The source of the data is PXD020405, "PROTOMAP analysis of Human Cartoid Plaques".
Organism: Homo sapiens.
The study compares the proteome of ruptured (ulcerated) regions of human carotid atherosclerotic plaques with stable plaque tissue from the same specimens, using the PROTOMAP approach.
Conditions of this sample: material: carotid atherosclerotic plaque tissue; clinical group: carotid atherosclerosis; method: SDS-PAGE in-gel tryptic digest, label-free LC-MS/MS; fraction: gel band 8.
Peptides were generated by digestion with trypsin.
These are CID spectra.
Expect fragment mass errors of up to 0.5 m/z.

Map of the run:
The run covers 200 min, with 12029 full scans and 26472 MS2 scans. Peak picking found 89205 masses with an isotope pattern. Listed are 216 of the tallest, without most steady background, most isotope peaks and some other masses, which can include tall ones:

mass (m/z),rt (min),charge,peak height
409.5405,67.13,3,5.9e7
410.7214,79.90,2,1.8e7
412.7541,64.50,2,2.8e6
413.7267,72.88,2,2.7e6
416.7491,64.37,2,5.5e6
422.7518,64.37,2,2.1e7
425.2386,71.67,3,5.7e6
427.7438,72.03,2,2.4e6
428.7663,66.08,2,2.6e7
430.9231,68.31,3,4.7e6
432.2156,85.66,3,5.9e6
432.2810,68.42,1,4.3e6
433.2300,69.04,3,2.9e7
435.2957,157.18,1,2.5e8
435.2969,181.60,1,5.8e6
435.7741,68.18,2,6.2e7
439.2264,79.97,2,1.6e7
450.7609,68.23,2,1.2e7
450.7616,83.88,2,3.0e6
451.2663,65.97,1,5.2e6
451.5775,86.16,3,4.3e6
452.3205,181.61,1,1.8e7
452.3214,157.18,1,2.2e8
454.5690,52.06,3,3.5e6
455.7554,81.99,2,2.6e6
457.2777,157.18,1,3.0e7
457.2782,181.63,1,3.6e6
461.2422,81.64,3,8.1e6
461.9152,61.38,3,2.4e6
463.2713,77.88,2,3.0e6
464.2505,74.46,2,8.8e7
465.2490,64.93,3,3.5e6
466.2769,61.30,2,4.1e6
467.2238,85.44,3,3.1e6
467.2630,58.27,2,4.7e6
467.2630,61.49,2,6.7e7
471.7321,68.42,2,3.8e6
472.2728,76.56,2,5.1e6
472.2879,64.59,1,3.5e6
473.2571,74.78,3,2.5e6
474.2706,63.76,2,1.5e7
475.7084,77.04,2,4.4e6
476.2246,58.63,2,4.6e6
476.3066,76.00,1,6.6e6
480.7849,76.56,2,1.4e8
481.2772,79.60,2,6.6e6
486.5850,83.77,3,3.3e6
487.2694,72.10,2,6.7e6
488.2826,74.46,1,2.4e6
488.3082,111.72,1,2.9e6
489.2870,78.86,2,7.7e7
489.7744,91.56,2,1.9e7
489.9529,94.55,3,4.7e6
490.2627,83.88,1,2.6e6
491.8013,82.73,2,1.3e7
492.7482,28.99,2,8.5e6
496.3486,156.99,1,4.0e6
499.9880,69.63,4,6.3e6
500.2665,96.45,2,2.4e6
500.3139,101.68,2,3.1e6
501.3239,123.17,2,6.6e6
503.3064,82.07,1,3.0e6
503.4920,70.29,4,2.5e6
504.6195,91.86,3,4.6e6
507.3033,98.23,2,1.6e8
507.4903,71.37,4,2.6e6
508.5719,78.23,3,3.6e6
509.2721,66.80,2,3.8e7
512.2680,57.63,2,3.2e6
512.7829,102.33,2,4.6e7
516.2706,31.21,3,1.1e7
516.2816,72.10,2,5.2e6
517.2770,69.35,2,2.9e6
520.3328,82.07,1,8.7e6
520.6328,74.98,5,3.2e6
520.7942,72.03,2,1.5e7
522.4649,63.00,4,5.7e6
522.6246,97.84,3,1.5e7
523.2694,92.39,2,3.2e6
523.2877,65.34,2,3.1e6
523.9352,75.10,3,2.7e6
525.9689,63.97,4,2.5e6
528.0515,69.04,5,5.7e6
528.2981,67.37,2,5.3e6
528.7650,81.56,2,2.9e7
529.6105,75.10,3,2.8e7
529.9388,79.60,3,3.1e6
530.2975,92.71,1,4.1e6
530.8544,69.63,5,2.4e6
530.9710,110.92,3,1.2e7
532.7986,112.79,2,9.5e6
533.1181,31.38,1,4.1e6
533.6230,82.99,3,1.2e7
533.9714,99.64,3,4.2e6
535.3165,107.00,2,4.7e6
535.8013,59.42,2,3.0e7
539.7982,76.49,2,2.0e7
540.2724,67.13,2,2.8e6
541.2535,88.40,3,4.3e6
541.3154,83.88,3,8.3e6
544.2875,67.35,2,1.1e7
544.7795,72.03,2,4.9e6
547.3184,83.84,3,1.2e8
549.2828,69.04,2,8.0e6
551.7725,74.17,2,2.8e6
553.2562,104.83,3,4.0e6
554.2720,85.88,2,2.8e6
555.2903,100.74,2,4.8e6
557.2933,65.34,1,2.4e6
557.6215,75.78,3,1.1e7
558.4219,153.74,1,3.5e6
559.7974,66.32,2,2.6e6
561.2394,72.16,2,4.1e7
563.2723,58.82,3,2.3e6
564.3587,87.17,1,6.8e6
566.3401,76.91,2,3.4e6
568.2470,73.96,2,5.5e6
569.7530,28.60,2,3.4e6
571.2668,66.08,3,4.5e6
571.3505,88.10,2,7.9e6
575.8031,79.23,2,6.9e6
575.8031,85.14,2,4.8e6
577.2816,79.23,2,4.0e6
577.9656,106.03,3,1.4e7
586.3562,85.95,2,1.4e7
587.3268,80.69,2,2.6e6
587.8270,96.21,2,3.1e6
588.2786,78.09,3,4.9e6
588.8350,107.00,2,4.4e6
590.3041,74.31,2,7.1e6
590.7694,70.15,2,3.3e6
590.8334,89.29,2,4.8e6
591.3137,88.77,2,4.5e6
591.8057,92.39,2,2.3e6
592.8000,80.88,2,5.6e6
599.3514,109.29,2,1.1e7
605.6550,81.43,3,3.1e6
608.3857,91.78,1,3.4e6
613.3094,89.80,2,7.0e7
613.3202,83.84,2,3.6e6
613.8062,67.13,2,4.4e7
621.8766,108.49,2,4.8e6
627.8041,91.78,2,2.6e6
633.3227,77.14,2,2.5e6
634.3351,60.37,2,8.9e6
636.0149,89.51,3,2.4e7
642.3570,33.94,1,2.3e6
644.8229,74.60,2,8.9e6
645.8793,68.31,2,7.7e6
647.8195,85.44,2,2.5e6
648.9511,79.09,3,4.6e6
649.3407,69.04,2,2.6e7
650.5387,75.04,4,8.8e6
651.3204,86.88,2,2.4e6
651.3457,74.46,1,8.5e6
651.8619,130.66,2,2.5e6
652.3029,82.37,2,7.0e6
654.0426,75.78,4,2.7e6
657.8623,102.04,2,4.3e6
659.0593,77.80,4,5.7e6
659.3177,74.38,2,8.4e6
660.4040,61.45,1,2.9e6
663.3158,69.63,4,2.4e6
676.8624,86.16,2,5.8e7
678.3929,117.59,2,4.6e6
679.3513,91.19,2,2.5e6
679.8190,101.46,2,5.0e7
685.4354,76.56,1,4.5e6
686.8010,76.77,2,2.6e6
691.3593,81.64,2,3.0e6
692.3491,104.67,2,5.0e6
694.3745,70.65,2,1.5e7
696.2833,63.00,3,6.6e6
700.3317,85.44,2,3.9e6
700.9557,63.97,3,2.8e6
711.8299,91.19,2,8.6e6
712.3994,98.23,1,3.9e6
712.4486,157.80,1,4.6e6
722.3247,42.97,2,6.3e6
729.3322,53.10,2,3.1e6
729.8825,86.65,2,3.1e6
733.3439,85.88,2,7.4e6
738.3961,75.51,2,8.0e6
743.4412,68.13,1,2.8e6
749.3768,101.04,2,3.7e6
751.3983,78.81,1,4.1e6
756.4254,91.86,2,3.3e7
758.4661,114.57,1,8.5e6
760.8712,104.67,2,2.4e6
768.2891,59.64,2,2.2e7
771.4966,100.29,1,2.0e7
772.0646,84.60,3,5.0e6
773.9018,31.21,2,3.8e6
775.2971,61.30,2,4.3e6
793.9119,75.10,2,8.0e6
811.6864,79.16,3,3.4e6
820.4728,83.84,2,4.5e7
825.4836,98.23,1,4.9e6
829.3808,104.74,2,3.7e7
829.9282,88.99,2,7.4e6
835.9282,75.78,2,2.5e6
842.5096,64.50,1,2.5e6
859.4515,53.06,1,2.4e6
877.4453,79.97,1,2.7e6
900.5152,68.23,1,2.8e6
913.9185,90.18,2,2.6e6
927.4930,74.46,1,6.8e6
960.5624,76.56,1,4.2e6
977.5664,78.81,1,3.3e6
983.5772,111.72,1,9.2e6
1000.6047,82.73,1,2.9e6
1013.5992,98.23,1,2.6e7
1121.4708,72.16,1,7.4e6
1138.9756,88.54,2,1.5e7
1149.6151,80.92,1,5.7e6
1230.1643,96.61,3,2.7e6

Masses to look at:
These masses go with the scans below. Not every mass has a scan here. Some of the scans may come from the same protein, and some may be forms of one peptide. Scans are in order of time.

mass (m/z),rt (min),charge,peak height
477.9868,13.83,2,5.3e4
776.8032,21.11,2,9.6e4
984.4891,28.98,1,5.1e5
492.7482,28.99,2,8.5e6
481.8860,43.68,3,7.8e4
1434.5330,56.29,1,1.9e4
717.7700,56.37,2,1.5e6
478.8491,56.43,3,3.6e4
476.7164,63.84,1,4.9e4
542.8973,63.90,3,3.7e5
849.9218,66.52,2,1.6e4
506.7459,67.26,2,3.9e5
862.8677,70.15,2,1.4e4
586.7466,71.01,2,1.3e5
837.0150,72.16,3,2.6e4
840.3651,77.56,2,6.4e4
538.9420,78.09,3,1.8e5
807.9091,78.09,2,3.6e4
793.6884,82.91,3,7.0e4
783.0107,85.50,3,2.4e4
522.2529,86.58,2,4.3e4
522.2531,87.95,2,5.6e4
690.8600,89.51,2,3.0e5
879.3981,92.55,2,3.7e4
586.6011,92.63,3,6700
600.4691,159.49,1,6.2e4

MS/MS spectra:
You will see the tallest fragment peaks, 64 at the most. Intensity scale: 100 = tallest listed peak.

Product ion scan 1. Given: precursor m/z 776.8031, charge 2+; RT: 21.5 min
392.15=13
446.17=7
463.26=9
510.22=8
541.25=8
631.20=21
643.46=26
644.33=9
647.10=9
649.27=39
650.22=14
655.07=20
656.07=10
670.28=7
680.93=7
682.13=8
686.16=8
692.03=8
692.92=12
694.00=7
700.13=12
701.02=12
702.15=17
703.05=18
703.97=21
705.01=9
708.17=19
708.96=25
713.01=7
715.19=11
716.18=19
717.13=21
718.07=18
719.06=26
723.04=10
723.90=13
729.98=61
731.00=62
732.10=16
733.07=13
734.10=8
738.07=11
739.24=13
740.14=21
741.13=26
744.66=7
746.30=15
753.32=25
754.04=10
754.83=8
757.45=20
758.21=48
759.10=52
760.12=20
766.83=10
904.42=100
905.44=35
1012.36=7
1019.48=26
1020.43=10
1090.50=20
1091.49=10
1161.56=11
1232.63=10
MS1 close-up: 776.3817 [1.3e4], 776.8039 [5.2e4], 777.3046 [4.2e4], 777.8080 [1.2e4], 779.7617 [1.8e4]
Sequence: C(+57.02)C(+57.02)AAADPHEC(+57.02)YAK, probability 0.99
Protein: Albumin (ALB, P02768)
What each peak is: 392.15 b3 | 446.17 b4-NH3 | 463.26 b4 | 510.22 y8(2+) | 541.25 y4 | 631.20 b6-H2O | 649.27 b6 | 650.22 b6 isotope | 670.28 y5 | 746.30 b7 | 904.42 y7 | 905.44 y7 isotope | 1012.36 b9 | 1019.48 y8 | 1020.43 y8 isotope | 1090.50 y9 | 1091.49 y9 isotope | 1161.56 y10 | 1232.63 y11

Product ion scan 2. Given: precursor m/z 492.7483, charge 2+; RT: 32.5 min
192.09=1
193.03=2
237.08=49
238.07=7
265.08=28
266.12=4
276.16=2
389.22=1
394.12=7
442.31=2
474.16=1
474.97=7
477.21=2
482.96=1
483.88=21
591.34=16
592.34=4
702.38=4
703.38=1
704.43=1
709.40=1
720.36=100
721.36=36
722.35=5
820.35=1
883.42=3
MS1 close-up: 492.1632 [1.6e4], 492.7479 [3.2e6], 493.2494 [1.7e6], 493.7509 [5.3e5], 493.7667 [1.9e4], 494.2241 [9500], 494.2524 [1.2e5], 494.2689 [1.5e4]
Sequence: TYETTLEK, probability 0.99
Protein: Albumin (ALB, P02768)
What each peak is: 237.08 a2 | 265.08 b2 | 276.16 y2 | 389.22 y3 | 394.12 b3 | 442.31 y7(2+) | 477.21 b4-H2O | 483.88 prec-H2O(2+) | 591.34 y5 | 592.34 y5 isotope | 702.38 y6-H2O | 709.40 b6 | 720.36 y6 | 721.36 y6 isotope | 820.35 b7-H2O | 883.42 y7

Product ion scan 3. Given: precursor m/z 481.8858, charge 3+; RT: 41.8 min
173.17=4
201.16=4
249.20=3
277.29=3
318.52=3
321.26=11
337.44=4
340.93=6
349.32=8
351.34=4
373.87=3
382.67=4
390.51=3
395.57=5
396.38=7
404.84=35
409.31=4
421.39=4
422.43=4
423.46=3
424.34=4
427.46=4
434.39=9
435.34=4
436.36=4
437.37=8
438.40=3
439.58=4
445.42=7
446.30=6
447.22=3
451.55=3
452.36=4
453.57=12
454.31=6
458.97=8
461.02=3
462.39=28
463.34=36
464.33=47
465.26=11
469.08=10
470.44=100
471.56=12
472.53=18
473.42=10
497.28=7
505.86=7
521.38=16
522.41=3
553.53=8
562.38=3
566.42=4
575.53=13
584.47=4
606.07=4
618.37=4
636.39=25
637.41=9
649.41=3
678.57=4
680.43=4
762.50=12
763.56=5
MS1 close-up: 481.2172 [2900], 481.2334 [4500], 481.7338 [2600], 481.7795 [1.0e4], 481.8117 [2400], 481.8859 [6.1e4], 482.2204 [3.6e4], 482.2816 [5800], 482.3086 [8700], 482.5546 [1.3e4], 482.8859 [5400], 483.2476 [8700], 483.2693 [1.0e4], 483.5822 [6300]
Sequence: YIC(+57.02)ENQDSISSK, probability 0.90
Protein: Albumin (ALB, P02768)
What each peak is: 249.20 a2 | 277.29 b2 | 321.26 y3 | 404.84 b6(2+) | 434.39 y4 | 462.39 b7(2+) | 521.38 y5 | 522.41 y5 isotope | 575.53 y10-H2O(2+) | 584.47 y10(2+) | 636.39 y6 | 637.41 y6 isotope | 680.43 b5

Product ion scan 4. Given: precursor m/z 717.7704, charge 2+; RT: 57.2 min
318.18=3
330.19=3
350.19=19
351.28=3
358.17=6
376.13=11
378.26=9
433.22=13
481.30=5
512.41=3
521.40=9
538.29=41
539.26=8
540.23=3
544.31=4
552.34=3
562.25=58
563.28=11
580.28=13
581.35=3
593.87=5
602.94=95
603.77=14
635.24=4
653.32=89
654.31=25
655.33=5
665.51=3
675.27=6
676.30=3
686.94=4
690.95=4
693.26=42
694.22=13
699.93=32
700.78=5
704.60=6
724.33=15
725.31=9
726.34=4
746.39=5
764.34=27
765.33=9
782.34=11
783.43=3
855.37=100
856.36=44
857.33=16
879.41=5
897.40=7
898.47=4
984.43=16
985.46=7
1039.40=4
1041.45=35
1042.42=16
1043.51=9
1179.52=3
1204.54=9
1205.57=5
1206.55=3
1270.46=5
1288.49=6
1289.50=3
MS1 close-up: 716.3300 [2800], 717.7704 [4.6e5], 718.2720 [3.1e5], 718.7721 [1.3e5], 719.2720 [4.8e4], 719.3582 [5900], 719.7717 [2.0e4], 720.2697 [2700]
Sequence: ETYGEMADC(+57.02)C(+57.02)AK, probability 0.99
Protein: Albumin (ALB, P02768)
What each peak is: 376.13 b3-H2O | 378.26 y3 | 433.22 b4-H2O | 521.40 y9(2+) | 538.29 y4 | 539.26 y4 isotope | 552.34 a5 | 562.25 b5-H2O | 563.28 b5-H2O isotope | 580.28 b5 | 581.35 b5 isotope | 602.94 y10(2+) | 635.24 y5-H2O | 653.32 y5 | 654.31 y5 isotope | 693.26 b6-H2O | 694.22 b6-H2O isotope | 724.33 y6 | 764.34 b7-H2O | 765.33 b7-H2O isotope | 782.34 b7 | 783.43 b7 isotope | 855.37 y7 | 856.36 y7 isotope | 879.41 b8-H2O | 897.40 b8 | 898.47 b8 isotope | 984.43 y8 | 985.46 y8 isotope | 1039.40 b9-H2O | 1041.45 y9 | 1042.42 y9 isotope | 1204.54 y10 | 1205.57 y10 isotope | 1270.46 b11-H2O

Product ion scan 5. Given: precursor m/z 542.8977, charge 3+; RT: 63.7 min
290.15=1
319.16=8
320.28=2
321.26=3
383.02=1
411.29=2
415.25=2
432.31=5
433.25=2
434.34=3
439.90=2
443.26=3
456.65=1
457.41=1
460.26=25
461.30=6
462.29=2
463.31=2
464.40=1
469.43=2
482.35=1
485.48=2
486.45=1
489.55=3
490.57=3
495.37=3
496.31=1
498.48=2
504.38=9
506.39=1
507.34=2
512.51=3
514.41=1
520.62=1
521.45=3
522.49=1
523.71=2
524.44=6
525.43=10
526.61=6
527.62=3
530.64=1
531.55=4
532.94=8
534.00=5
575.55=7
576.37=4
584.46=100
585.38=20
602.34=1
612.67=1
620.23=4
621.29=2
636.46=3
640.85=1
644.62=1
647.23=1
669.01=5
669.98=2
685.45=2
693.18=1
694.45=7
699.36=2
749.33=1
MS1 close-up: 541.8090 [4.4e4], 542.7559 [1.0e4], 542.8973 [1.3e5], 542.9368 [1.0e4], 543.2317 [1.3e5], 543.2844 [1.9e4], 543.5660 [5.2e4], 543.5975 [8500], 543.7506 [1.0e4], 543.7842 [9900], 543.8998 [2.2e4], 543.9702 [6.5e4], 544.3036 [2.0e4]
Sequence: MEDDEEETTASTLR, probability 0.60; something else, probability 0.40
Protein: Cilia- and flagella-associated protein 90 (CFAP90, A4QMS7), if the peptide is right
What each peak is: 504.38 y9(2+) | 620.23 b5 | 621.29 b5 isotope

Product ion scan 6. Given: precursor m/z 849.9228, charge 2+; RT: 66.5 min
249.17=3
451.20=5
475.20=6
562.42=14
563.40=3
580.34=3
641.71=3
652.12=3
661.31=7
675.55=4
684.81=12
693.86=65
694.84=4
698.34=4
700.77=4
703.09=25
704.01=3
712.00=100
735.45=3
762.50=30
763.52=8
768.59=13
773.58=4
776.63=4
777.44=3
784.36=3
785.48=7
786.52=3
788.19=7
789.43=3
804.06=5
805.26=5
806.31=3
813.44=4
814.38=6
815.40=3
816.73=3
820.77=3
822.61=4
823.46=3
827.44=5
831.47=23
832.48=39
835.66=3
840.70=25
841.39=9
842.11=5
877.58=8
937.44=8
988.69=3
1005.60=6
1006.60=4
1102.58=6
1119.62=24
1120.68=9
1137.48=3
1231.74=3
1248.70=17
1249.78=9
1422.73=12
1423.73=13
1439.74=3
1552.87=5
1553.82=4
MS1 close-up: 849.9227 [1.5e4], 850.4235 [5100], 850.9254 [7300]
Sequence: YIC(+71.04)ENQDSISSKLK, probability 0.75; something else, probability 0.25
Protein: Albumin (ALB, P02768), if the peptide is right
What each peak is: 249.17 a2 | 451.20 b3 | 562.42 y5 | 563.40 y5 isotope | 580.34 b4 | 675.55 y6 | 703.09 y12-H2O(2+) | 712.00 y12(2+) | 762.50 y7 | 763.52 y7 isotope | 768.59 y13(2+) | 840.70 prec-H2O(2+) | 877.58 y8 | 937.44 b7 | 1005.60 y9 | 1006.60 y9 isotope | 1102.58 y10-NH3 | 1119.62 y10 | 1120.68 y10 isotope | 1137.48 b9 | 1231.74 y11-NH3 | 1248.70 y11 | 1249.78 y11 isotope | 1422.73 y12 | 1423.73 y12 isotope | 1439.74 b12 | 1552.87 b13 | 1553.82 b13 isotope

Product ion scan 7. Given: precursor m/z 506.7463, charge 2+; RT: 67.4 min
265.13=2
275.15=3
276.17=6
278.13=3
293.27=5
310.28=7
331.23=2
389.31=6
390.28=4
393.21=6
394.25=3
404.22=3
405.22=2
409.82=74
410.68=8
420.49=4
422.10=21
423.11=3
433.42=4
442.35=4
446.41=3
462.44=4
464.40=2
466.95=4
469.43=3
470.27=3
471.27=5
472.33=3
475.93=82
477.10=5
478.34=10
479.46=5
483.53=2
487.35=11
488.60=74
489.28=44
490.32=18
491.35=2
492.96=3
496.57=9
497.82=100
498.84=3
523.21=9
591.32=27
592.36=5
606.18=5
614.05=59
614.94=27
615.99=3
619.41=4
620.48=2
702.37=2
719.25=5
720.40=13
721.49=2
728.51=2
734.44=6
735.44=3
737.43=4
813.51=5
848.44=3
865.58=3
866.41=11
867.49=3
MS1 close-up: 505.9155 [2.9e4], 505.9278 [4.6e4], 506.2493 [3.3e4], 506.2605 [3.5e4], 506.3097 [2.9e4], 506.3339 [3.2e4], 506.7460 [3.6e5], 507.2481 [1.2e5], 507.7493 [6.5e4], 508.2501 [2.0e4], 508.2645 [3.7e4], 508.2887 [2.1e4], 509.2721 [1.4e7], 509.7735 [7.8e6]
Relative to scan 2, the neutral mass is about 28.00 Da heavier. The peaks in common include scan 2's y2, y3, y5 and y6. Moved by the same mass: that scan's b2 to 293.27, b3 to 422.10, b6 to 737.43.
Sequence: (+27.99)-TYETTLEK, probability 0.80; T(+27.99)YETTLEK, probability 0.10
Protein: Albumin (ALB, P02768)
What each peak is under the best match: 265.13 a2 | 275.15 b2-H2O | 276.17 y2 | 293.27 b2 | 389.31 y3 | 404.22 b3-H2O | 422.10 b3 | 423.11 b3 isotope | 490.32 y4 | 491.35 y4 isotope | 497.82 prec-H2O(2+) | 523.21 b4 | 591.32 y5 | 592.36 y5 isotope | 606.18 b5-H2O | 702.37 y6-H2O | 719.25 b6-H2O | 720.40 y6 | 721.49 y6 isotope | 737.43 b6 | 848.44 b7-H2O | 866.41 b7 | 867.49 b7 isotope

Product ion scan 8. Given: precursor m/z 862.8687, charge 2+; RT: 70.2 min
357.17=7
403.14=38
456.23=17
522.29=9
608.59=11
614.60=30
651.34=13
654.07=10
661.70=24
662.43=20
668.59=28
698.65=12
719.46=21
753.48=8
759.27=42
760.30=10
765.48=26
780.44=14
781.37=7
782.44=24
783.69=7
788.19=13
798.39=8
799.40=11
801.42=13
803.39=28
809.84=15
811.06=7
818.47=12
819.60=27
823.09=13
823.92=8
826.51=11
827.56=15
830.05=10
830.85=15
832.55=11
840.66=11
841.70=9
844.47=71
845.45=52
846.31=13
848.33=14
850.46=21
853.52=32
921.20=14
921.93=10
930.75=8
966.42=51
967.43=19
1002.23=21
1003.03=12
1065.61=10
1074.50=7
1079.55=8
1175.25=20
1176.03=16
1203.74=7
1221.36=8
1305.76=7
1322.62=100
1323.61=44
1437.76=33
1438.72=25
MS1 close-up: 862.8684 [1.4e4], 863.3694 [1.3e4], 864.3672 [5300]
Sequence: C(+71.04)LDPC(+57.02)VVSEENM(+15.99)NK, probability 0.70; something else, probability 0.30
Protein: Complement factor H-related protein 5 (CFHR5, Q9BXR6), if the peptide is right
What each peak is: 403.14 b3 | 522.29 y4 | 651.34 y5 | 661.70 y11(2+) | 719.46 y12(2+) | 759.27 b6 | 760.30 b6 isotope | 780.44 y6 | 781.37 y6 isotope | 853.52 prec-H2O(2+) | 966.42 y8 | 967.43 y8 isotope | 1065.61 y9 | 1074.50 b9 | 1322.62 y11 | 1323.61 y11 isotope | 1437.76 y12 | 1438.72 y12 isotope

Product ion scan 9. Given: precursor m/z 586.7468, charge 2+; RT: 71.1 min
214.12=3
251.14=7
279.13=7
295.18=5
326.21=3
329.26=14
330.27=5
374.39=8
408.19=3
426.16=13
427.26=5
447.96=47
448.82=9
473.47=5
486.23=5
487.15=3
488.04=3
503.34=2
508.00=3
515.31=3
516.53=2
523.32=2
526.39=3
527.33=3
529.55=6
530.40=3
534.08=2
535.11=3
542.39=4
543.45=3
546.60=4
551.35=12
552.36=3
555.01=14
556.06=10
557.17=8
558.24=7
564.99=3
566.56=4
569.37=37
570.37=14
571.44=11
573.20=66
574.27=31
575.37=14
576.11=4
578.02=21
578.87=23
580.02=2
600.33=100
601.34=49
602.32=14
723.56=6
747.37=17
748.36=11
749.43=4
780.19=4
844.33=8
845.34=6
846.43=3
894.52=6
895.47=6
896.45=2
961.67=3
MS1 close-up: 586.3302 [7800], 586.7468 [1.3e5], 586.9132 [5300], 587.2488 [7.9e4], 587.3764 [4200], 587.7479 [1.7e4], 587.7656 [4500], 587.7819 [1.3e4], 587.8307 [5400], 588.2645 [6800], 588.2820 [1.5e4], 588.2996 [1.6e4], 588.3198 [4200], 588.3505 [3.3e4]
Sequence: DYFM(+15.99)PC(+71.04)PGR, probability 0.90
Protein: Hemopexin (HPX, P02790)
What each peak is: 214.12 y2-H2O | 251.14 a2 | 279.13 b2 | 329.26 y3 | 408.19 b3-H2O | 426.16 b3 | 447.96 y7(2+) | 486.23 y4-NH3 | 503.34 y4 | 573.20 b4 | 574.27 b4 isotope | 578.02 prec-H2O(2+) | 600.33 y5 | 601.34 y5 isotope | 747.37 y6 | 844.33 b6 | 894.52 y7

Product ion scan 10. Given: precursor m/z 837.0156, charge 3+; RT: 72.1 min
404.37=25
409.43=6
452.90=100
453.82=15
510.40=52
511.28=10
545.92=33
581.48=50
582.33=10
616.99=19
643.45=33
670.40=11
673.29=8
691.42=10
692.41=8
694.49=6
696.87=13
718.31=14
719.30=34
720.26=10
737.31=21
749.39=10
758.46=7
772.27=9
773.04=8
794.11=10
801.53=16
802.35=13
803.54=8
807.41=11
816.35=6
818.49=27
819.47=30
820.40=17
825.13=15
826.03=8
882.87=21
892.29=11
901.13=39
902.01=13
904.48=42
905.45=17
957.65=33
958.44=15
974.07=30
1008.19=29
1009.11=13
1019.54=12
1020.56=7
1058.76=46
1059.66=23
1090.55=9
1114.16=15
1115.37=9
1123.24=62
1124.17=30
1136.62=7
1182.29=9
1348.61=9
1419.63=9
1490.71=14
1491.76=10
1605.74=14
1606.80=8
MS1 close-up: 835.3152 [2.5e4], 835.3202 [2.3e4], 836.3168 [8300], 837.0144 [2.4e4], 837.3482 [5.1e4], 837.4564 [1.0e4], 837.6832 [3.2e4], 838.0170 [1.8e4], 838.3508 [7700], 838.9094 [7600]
Against scan 1, this peptide measures about 956.43 Da heavier. Recurring here: scan 1's y5, y7, y8, y8(2+) and y9. Moved by the same mass: scan 1's b3 to 1348.61 (b11 here), b4 to 1419.63 (b12 here), b6 to 1605.74 (b14 here).
Sequence: TYETTLEKC(+47.98)C(+57.02)AAADPHEC(+57.02)YAK, probability 0.90
Protein: Albumin (ALB, P02768)
What each peak is: 404.37 y6(2+) | 452.90 y7(2+) | 510.40 y8(2+) | 545.92 y9(2+) | 581.48 y10(2+) | 616.99 y11(2+) | 670.40 y5 | 691.42 b6-H2O | 696.87 y12(2+) | 772.27 y13(2+) | 807.41 y6 | 901.13 y15(2+) | 904.48 y7 | 905.45 y7 isotope | 957.65 y16(2+) | 1008.19 y17(2+) | 1019.54 y8 | 1020.56 y8 isotope | 1058.76 y18(2+) | 1090.55 y9 | 1114.16 y19-H2O(2+) | 1123.24 y19(2+) | 1182.29 b20(2+) | 1348.61 b11 | 1419.63 b12 | 1490.71 b13 | 1491.76 b13 isotope | 1605.74 b14 | 1606.80 b14 isotope

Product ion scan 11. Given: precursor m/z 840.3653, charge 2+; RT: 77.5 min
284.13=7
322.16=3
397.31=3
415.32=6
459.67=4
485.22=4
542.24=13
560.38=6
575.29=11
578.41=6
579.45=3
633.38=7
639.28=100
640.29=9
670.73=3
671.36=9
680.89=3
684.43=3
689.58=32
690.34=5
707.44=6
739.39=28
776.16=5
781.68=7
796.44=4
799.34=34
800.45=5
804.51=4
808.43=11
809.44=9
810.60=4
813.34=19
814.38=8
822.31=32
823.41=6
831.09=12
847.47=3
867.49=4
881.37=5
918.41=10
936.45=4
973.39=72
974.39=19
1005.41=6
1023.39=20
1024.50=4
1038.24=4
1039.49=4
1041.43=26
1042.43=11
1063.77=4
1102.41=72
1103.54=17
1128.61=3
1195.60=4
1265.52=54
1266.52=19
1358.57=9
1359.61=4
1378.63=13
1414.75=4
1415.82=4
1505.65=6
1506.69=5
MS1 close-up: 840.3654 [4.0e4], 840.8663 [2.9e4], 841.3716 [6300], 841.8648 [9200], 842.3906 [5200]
Sequence: TTVLYEC(+71.04)C(+57.02)PGYM(+15.99)R, probability 0.90
Protein: Periostin (POSTN, Q15063)
What each peak is: 284.13 b3-H2O | 322.16 y2 | 397.31 b4-H2O | 415.32 b4 | 485.22 y3 | 542.24 y4 | 560.38 b5-H2O | 578.41 b5 | 633.38 y9(2+) | 639.28 y5 | 640.29 y5 isotope | 689.58 y10(2+) | 707.44 b6 | 739.39 y11(2+) | 799.34 y6 | 800.45 y6 isotope | 831.09 prec-H2O(2+) | 881.37 b7 | 973.39 y7 | 974.39 y7 isotope | 1023.39 b8-H2O | 1024.50 b8-H2O isotope | 1041.43 b8 | 1042.43 b8 isotope | 1102.41 y8 | 1103.54 y8 isotope | 1195.60 b10 | 1265.52 y9 | 1266.52 y9 isotope | 1358.57 b11 | 1359.61 b11 isotope | 1378.63 y10 | 1505.65 b12 | 1506.69 b12 isotope

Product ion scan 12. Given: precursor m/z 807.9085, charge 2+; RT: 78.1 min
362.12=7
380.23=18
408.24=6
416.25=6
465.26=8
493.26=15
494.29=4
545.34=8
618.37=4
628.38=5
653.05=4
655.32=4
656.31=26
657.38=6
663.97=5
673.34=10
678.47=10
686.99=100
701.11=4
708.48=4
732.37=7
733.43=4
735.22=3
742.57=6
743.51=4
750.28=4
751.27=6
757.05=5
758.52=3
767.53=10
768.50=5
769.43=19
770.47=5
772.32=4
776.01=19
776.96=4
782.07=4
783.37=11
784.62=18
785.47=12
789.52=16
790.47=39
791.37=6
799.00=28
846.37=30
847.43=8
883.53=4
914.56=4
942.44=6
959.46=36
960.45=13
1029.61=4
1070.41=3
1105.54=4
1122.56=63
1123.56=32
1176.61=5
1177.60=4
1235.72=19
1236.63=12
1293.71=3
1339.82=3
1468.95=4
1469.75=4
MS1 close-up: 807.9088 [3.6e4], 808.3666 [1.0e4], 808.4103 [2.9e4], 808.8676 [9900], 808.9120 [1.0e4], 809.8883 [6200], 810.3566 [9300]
Sequence: LEHLYLNNNS(+27.99)IEK, probability 0.85; something else, probability 0.15
Protein: Prolargin (PRELP, P51888)
What each peak is: 362.12 b3-H2O | 380.23 b3 | 465.26 a4 | 493.26 b4 | 494.29 b4 isotope | 628.38 a5 | 656.31 b5 | 657.38 b5 isotope | 686.99 y11(2+) | 732.37 y6 | 733.43 y6 isotope | 769.43 b6 | 770.47 b6 isotope | 799.00 prec-H2O(2+) | 846.37 y7 | 847.43 y7 isotope | 883.53 b7 | 942.44 y8-NH3 | 959.46 y8 | 960.45 y8 isotope | 1105.54 y9-NH3 | 1122.56 y9 | 1123.56 y9 isotope | 1235.72 y10 | 1236.63 y10 isotope

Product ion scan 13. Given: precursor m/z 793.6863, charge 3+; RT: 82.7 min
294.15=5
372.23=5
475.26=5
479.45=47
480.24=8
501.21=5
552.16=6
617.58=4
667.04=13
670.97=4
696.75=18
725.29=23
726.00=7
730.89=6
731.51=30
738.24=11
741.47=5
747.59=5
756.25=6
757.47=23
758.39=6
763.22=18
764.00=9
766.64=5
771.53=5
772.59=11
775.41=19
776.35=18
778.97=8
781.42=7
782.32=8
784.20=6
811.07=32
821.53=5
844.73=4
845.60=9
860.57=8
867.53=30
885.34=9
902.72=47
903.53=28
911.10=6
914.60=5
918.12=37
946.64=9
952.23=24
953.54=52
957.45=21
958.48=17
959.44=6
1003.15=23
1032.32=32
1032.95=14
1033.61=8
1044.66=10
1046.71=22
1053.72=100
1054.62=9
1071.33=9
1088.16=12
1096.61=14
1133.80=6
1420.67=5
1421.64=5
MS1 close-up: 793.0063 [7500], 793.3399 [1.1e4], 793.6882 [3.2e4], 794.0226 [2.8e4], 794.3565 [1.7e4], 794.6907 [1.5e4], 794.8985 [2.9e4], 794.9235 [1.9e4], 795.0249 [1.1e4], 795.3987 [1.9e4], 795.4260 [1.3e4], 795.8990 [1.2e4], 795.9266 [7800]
Sequence: LC(+57.02)TVATLRETYGEM(+15.99)ADC(+71.04)C(+57.02)AK, probability 0.75; something else, probability 0.25
Protein: Albumin (ALB, P02768), if the peptide is right
What each peak is: 552.16 y4 | 667.04 y5 | 731.51 a7 | 738.24 y6 | 741.47 b7-H2O | 756.25 y19(3+) | 811.07 y13(2+) | 821.53 b14(2+) | 867.53 y14(2+) | 885.34 y7 | 914.60 b16(2+) | 918.12 y15(2+) | 953.54 y16(2+) | 1003.15 y17(2+) | 1044.66 b9 or y18-H2O(2+) | 1053.72 y18(2+) | 1071.33 y9 | 1133.80 y19(2+)

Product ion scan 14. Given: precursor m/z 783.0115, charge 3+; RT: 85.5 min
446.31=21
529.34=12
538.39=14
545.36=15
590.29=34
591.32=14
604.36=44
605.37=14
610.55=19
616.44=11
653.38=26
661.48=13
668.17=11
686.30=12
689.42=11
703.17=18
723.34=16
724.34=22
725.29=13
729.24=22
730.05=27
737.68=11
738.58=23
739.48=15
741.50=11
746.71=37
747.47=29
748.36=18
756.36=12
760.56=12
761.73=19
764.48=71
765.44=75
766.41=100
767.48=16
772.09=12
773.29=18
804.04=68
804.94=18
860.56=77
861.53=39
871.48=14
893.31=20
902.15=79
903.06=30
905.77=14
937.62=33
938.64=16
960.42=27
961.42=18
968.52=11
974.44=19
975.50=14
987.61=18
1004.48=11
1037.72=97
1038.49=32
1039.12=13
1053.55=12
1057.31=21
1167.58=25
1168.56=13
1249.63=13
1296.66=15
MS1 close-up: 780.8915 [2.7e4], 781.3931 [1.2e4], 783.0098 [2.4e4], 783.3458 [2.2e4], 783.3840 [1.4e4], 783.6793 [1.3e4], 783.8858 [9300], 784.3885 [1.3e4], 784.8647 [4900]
Compared with scan 4, this peptide measures about 912.49 Da heavier. The peaks in common include scan 4's y4, y5 and y6.
Sequence: LC(+57.02)TVAT(-18.01)LRETYGEM(+15.99)ADC(+57.02)C(+57.02)AK, probability 0.85; something else, probability 0.15
Protein: Albumin (ALB, P02768)
What each peak is: 529.34 y9(2+) | 538.39 y4 | 545.36 b5 | 653.38 y5 | 661.48 y11(2+) | 723.34 b7-H2O | 724.34 y6 | 725.29 y6 isotope | 730.05 b13-H2O(2+) | 741.50 b7 | 804.04 y13(2+) | 860.56 y14(2+) | 871.48 y7 | 902.15 y15(2+) | 905.77 b16(2+) | 937.62 y16(2+) | 1037.72 y18(2+) | 1057.31 y9

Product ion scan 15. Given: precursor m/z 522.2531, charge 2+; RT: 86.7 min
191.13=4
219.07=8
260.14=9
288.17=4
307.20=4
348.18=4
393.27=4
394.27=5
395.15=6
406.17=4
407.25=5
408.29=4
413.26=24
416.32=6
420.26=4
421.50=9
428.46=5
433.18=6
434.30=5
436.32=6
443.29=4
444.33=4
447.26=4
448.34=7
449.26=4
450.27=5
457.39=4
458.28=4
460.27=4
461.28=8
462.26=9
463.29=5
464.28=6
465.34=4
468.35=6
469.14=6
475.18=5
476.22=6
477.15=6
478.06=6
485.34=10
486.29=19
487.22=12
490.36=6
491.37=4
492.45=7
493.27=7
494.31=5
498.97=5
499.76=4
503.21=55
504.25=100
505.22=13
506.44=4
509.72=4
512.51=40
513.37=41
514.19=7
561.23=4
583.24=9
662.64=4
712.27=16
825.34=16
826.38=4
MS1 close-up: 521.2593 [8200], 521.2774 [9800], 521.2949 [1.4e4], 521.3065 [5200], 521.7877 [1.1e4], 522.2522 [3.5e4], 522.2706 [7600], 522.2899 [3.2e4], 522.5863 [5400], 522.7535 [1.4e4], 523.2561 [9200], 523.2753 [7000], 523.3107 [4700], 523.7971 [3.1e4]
Sequence: FALEM(+15.99)FNR, probability 0.99
Protein: Cathepsin F (CTSF, Q9UBX1)
What each peak is: 191.13 a2 | 219.07 b2 | 413.26 y6(2+) | 436.32 y3 | 443.29 b4-H2O | 461.28 b4 | 513.37 prec-H2O(2+) | 583.24 y4 | 712.27 y5 | 825.34 y6 | 826.38 y6 isotope

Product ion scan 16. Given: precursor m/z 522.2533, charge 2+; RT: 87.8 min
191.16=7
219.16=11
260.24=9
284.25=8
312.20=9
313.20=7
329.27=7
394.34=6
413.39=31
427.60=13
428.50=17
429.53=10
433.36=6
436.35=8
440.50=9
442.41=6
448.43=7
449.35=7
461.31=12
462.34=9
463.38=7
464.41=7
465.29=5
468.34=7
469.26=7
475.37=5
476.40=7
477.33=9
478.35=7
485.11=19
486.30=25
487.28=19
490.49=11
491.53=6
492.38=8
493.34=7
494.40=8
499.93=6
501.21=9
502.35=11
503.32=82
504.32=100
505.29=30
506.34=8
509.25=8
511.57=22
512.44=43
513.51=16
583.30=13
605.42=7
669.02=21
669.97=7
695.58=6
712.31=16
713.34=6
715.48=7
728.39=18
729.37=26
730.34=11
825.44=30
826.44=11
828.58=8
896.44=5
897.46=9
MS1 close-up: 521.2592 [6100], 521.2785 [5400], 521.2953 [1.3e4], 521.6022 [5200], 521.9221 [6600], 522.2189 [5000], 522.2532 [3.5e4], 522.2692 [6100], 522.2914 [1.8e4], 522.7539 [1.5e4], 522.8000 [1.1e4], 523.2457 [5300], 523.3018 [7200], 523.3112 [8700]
Same precursor as scan 15. Recurring here: scan 15's b2, b4, y3, y4, y5, y6 and y6(2+).
Sequence: FALEM(+15.99)FNR, probability 0.90
Protein: Cathepsin F (CTSF, Q9UBX1)
What each peak is: 191.16 a2 | 219.16 b2 | 413.39 y6(2+) | 433.36 a4 | 436.35 y3 | 461.31 b4 | 583.30 y4 | 712.31 y5 | 713.34 y5 isotope | 825.44 y6 | 826.44 y6 isotope | 896.44 y7

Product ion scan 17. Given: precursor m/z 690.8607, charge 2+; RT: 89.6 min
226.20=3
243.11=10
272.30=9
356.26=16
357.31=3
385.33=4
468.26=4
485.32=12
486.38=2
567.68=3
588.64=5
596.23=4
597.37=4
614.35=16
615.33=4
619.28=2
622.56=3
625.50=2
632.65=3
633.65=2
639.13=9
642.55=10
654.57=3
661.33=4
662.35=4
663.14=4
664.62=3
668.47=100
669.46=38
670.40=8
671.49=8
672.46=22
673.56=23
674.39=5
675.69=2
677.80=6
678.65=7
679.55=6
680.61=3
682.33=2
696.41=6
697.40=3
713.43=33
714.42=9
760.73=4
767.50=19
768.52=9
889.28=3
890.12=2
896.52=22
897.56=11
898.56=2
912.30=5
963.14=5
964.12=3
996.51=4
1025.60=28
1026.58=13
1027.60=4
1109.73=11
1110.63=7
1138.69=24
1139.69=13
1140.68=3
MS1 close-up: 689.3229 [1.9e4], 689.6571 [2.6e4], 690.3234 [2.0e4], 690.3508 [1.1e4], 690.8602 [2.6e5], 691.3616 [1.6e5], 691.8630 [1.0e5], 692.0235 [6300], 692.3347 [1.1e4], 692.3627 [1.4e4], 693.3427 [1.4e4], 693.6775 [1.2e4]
Sequence: NQLEEVPS(+27.99)ALPR, probability 0.85; something else, probability 0.15
Protein: Prolargin (PRELP, P51888)
What each peak is: 226.20 b2-NH3 | 243.11 b2 | 272.30 y2 | 356.26 b3 | 357.31 b3 isotope | 385.33 y3 | 468.26 b4-NH3 | 485.32 b4 | 486.38 b4 isotope | 597.37 b5-NH3 | 614.35 b5 | 615.33 b5 isotope | 668.47 y6 | 669.46 y6 isotope | 696.41 b6-NH3 | 713.43 b6 | 714.42 b6 isotope | 767.50 y7 | 768.52 y7 isotope | 896.52 y8 | 897.56 y8 isotope | 996.51 b9 | 1025.60 y9 | 1026.58 y9 isotope | 1109.73 b10 | 1110.63 b10 isotope | 1138.69 y10 | 1139.69 y10 isotope

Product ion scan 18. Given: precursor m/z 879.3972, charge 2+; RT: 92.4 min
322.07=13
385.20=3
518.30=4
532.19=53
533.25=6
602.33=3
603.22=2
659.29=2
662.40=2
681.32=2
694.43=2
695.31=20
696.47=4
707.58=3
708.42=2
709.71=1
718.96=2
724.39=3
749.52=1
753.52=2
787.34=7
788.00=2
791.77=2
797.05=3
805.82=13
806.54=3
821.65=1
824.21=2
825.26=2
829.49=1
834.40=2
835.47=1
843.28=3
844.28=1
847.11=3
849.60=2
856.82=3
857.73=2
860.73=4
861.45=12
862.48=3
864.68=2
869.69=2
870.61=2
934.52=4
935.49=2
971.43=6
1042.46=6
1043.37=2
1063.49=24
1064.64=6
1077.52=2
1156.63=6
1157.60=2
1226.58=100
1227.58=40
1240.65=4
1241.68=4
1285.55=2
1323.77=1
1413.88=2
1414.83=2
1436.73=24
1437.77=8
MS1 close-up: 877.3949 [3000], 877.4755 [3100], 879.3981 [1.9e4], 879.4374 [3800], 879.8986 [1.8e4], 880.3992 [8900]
Sequence: AIC(+57.02)QEGKFEYPIC(+71.04)E, probability 0.90
Protein: Complement factor H-related protein 5 (CFHR5, Q9BXR6)
What each peak is: 322.07 y2 | 532.19 y4 | 533.25 y4 isotope | 602.33 b5 | 603.22 b5 isotope | 695.31 y5 | 696.47 y5 isotope | 707.58 y11(2+) | 787.34 b7 | 805.82 b13(2+) | 934.52 b8 | 935.49 b8 isotope | 971.43 y7 | 1063.49 b9 | 1064.64 b9 isotope | 1156.63 y9 | 1157.60 y9 isotope | 1226.58 b10 | 1227.58 b10 isotope | 1436.73 b12 | 1437.77 b12 isotope

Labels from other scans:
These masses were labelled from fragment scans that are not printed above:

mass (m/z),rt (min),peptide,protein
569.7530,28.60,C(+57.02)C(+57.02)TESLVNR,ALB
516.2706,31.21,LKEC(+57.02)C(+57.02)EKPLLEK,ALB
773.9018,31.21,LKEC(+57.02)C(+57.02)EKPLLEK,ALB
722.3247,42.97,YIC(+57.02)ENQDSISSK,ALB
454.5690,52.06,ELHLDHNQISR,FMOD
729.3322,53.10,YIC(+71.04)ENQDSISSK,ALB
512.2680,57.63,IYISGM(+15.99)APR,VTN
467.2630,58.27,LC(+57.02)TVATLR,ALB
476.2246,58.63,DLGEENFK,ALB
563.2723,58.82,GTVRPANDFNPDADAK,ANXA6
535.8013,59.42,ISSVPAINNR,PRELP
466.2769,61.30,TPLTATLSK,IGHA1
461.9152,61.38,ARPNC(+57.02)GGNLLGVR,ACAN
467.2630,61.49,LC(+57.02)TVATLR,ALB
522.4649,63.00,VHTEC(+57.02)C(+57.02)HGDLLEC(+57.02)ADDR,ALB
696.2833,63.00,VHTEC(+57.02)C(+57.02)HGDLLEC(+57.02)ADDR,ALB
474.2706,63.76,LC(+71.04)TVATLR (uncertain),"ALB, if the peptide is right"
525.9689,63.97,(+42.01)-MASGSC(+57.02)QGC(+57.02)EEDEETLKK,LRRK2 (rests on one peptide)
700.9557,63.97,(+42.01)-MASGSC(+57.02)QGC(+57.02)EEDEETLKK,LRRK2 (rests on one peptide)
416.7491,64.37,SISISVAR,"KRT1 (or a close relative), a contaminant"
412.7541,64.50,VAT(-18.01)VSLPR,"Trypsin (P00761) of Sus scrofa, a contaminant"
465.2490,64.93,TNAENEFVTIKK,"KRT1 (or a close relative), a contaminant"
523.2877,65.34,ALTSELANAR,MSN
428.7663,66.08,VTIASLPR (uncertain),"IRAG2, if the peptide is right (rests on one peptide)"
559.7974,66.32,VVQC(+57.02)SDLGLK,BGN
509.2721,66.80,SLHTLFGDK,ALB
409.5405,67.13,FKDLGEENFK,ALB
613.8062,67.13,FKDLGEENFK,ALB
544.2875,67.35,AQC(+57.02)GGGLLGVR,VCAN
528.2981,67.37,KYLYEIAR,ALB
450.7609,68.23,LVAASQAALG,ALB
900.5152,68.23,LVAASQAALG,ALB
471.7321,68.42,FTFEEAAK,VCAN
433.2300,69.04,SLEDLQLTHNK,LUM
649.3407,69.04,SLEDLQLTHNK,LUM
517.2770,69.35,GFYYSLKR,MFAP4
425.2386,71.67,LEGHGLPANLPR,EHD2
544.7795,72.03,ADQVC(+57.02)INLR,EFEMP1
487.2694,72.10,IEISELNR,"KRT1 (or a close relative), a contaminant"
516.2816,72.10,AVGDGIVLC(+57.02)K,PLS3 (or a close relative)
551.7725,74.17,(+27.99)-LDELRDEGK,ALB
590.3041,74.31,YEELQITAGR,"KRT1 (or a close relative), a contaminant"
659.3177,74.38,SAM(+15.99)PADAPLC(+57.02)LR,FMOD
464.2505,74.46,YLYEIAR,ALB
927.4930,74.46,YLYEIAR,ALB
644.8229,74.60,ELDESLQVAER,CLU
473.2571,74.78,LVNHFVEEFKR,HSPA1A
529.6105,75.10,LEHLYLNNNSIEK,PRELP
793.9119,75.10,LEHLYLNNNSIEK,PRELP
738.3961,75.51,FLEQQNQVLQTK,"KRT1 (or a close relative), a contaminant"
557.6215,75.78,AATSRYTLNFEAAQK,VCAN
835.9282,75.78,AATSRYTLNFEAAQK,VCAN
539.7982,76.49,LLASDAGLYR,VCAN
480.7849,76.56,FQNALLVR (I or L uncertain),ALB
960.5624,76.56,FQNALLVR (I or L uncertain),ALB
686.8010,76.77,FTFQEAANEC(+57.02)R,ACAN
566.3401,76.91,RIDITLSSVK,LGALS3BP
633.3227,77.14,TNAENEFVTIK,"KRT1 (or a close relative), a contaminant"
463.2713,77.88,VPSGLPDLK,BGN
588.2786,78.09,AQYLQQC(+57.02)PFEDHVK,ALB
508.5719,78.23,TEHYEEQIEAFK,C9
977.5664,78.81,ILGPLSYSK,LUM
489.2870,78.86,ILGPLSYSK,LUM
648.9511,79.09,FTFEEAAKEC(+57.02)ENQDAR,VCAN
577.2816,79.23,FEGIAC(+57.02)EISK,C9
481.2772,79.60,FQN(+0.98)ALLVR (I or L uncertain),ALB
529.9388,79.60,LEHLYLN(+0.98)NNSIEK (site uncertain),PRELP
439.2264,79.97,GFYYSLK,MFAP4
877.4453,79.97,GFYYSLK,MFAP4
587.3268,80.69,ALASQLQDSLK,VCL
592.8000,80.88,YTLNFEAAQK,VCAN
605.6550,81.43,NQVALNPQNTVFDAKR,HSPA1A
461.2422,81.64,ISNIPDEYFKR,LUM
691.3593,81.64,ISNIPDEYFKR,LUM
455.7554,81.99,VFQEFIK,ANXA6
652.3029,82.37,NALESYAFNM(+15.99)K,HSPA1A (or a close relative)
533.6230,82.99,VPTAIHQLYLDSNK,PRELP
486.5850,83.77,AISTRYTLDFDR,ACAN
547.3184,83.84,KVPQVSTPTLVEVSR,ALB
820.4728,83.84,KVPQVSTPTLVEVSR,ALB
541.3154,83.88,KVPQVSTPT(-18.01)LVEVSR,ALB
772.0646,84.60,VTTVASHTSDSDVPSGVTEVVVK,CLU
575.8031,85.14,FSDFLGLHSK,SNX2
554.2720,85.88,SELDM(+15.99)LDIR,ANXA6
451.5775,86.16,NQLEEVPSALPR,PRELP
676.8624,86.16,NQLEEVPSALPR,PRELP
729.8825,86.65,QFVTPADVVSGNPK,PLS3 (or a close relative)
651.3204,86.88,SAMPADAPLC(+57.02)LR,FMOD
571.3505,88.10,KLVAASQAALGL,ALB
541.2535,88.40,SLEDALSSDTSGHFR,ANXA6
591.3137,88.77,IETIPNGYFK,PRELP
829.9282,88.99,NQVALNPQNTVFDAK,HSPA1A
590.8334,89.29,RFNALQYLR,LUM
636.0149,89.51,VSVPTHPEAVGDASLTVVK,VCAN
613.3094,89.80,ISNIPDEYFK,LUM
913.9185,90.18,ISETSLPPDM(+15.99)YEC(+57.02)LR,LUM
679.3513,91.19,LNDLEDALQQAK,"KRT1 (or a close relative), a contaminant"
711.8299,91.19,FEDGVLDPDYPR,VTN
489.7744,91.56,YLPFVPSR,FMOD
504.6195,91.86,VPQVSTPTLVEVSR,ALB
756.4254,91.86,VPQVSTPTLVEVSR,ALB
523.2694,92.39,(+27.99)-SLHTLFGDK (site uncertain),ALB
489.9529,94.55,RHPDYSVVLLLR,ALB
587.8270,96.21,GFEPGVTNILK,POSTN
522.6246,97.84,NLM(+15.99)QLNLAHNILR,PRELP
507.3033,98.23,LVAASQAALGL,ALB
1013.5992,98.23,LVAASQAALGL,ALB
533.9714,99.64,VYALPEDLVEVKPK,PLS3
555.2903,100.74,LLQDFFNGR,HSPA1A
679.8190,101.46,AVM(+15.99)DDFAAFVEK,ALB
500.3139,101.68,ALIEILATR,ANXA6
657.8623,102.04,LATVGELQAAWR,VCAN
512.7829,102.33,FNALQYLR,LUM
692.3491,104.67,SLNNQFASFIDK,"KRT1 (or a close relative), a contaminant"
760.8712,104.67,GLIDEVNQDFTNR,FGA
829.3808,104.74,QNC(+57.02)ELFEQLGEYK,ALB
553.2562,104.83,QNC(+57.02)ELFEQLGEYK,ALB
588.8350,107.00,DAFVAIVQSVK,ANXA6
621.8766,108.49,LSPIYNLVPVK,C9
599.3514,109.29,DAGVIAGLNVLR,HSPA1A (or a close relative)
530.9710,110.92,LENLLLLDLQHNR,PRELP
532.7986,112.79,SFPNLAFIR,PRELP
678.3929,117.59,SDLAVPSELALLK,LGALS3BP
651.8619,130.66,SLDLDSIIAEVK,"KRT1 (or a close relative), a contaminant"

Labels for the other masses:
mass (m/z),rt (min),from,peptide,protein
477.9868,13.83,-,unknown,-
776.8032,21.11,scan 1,C(+57.02)C(+57.02)AAADPHEC(+57.02)YAK,ALB
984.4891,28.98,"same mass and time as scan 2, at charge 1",TYETTLEK,ALB
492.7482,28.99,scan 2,TYETTLEK,ALB
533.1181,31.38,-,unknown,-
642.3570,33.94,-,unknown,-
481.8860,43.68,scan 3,YIC(+57.02)ENQDSISSK,ALB
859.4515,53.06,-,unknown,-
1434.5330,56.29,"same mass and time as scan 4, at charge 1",ETYGEMADC(+57.02)C(+57.02)AK,ALB
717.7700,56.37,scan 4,ETYGEMADC(+57.02)C(+57.02)AK,ALB
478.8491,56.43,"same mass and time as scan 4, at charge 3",ETYGEMADC(+57.02)C(+57.02)AK,ALB
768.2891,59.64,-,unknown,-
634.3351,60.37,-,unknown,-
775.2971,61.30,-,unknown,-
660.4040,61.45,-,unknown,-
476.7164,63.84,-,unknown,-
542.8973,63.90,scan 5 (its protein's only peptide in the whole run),MEDDEEETTASTLR (uncertain),"CFAP90, if the peptide is right (rests on one peptide)"
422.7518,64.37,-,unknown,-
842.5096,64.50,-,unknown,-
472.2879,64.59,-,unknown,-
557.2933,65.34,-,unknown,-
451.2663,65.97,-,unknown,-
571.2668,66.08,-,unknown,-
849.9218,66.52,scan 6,YIC(+71.04)ENQDSISSKLK (uncertain),"ALB, if the peptide is right"
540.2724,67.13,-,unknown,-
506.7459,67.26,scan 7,(+27.99)-TYETTLEK (site uncertain),ALB
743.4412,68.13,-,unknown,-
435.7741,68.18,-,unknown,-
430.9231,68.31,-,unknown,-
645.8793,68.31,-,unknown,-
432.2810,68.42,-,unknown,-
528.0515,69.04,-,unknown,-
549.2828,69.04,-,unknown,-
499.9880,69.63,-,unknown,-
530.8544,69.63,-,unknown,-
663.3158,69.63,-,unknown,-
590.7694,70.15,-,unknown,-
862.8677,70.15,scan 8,C(+71.04)LDPC(+57.02)VVSEENM(+15.99)NK (uncertain),"CFHR5, if the peptide is right"
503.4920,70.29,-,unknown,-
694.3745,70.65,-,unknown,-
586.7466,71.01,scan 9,DYFM(+15.99)PC(+71.04)PGR,HPX
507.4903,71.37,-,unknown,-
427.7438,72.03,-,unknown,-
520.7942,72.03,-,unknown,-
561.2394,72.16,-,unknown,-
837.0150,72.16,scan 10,TYETTLEKC(+47.98)C(+57.02)AAADPHEC(+57.02)YAK,ALB
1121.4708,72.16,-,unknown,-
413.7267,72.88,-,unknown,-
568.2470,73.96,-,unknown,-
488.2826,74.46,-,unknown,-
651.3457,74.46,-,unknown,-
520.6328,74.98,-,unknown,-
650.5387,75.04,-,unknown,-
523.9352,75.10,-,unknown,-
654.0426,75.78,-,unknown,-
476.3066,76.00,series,"probably a PEG-type polymer or detergent, one of a series with steps of C2H4O",-
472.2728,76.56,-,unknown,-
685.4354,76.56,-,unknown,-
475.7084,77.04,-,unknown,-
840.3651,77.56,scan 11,TTVLYEC(+71.04)C(+57.02)PGYM(+15.99)R,POSTN
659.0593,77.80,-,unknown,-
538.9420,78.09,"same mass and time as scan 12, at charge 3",LEHLYLNNNS(+27.99)IEK,PRELP
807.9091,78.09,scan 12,LEHLYLNNNS(+27.99)IEK,PRELP
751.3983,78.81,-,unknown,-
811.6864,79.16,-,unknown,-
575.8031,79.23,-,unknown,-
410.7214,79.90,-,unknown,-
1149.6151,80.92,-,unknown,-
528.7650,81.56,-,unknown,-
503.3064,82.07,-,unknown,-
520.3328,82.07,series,"probably a PEG-type polymer or detergent, one of a series with steps of C2H4O",-
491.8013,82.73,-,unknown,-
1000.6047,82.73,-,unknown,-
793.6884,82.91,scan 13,LC(+57.02)TVATLRETYGEM(+15.99)ADC(+71.04)C(+57.02)AK (uncertain),"ALB, if the peptide is right"
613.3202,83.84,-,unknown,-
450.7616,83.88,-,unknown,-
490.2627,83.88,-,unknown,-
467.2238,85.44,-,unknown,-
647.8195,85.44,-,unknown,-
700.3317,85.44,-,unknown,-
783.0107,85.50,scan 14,LC(+57.02)TVAT(-18.01)LRETYGEM(+15.99)ADC(+57.02)C(+57.02)AK,ALB
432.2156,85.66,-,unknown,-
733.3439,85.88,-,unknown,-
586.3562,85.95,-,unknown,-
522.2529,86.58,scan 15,FALEM(+15.99)FNR,CTSF
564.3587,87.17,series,"probably a PEG-type polymer or detergent, one of a series with steps of C2H4O",-
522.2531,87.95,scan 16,FALEM(+15.99)FNR,CTSF
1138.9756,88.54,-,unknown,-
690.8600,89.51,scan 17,NQLEEVPS(+27.99)ALPR,PRELP
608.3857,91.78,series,"probably a PEG-type polymer or detergent, one of a series with steps of C2H4O",-
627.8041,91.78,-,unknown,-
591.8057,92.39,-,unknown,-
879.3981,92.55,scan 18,AIC(+57.02)QEGKFEYPIC(+71.04)E,CFHR5
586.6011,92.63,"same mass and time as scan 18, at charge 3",AIC(+57.02)QEGKFEYPIC(+71.04)E,CFHR5
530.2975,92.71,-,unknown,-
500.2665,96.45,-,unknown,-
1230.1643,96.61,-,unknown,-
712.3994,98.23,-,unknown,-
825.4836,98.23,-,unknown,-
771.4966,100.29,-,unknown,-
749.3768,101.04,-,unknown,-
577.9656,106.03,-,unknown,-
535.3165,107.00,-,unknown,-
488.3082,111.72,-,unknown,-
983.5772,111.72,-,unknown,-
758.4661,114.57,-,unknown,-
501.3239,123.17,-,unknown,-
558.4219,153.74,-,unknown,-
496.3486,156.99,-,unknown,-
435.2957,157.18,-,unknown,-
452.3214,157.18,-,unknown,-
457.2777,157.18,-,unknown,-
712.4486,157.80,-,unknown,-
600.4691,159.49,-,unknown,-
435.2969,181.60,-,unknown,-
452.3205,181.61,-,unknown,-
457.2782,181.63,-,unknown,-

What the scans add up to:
- Scans 1, 2, 3, 4, 7, 10 and 14: 6 peptides of Albumin (ALB, P02768). These scans cover residues 98-117, 287-298 and 376-396 of its 609 residues. Scans 6 and 13 may belong here too.
- Scans 12 and 17: 2 peptides of Prolargin (PRELP, P51888). These scans cover residues 160-171 and 313-325 of its 382 residues.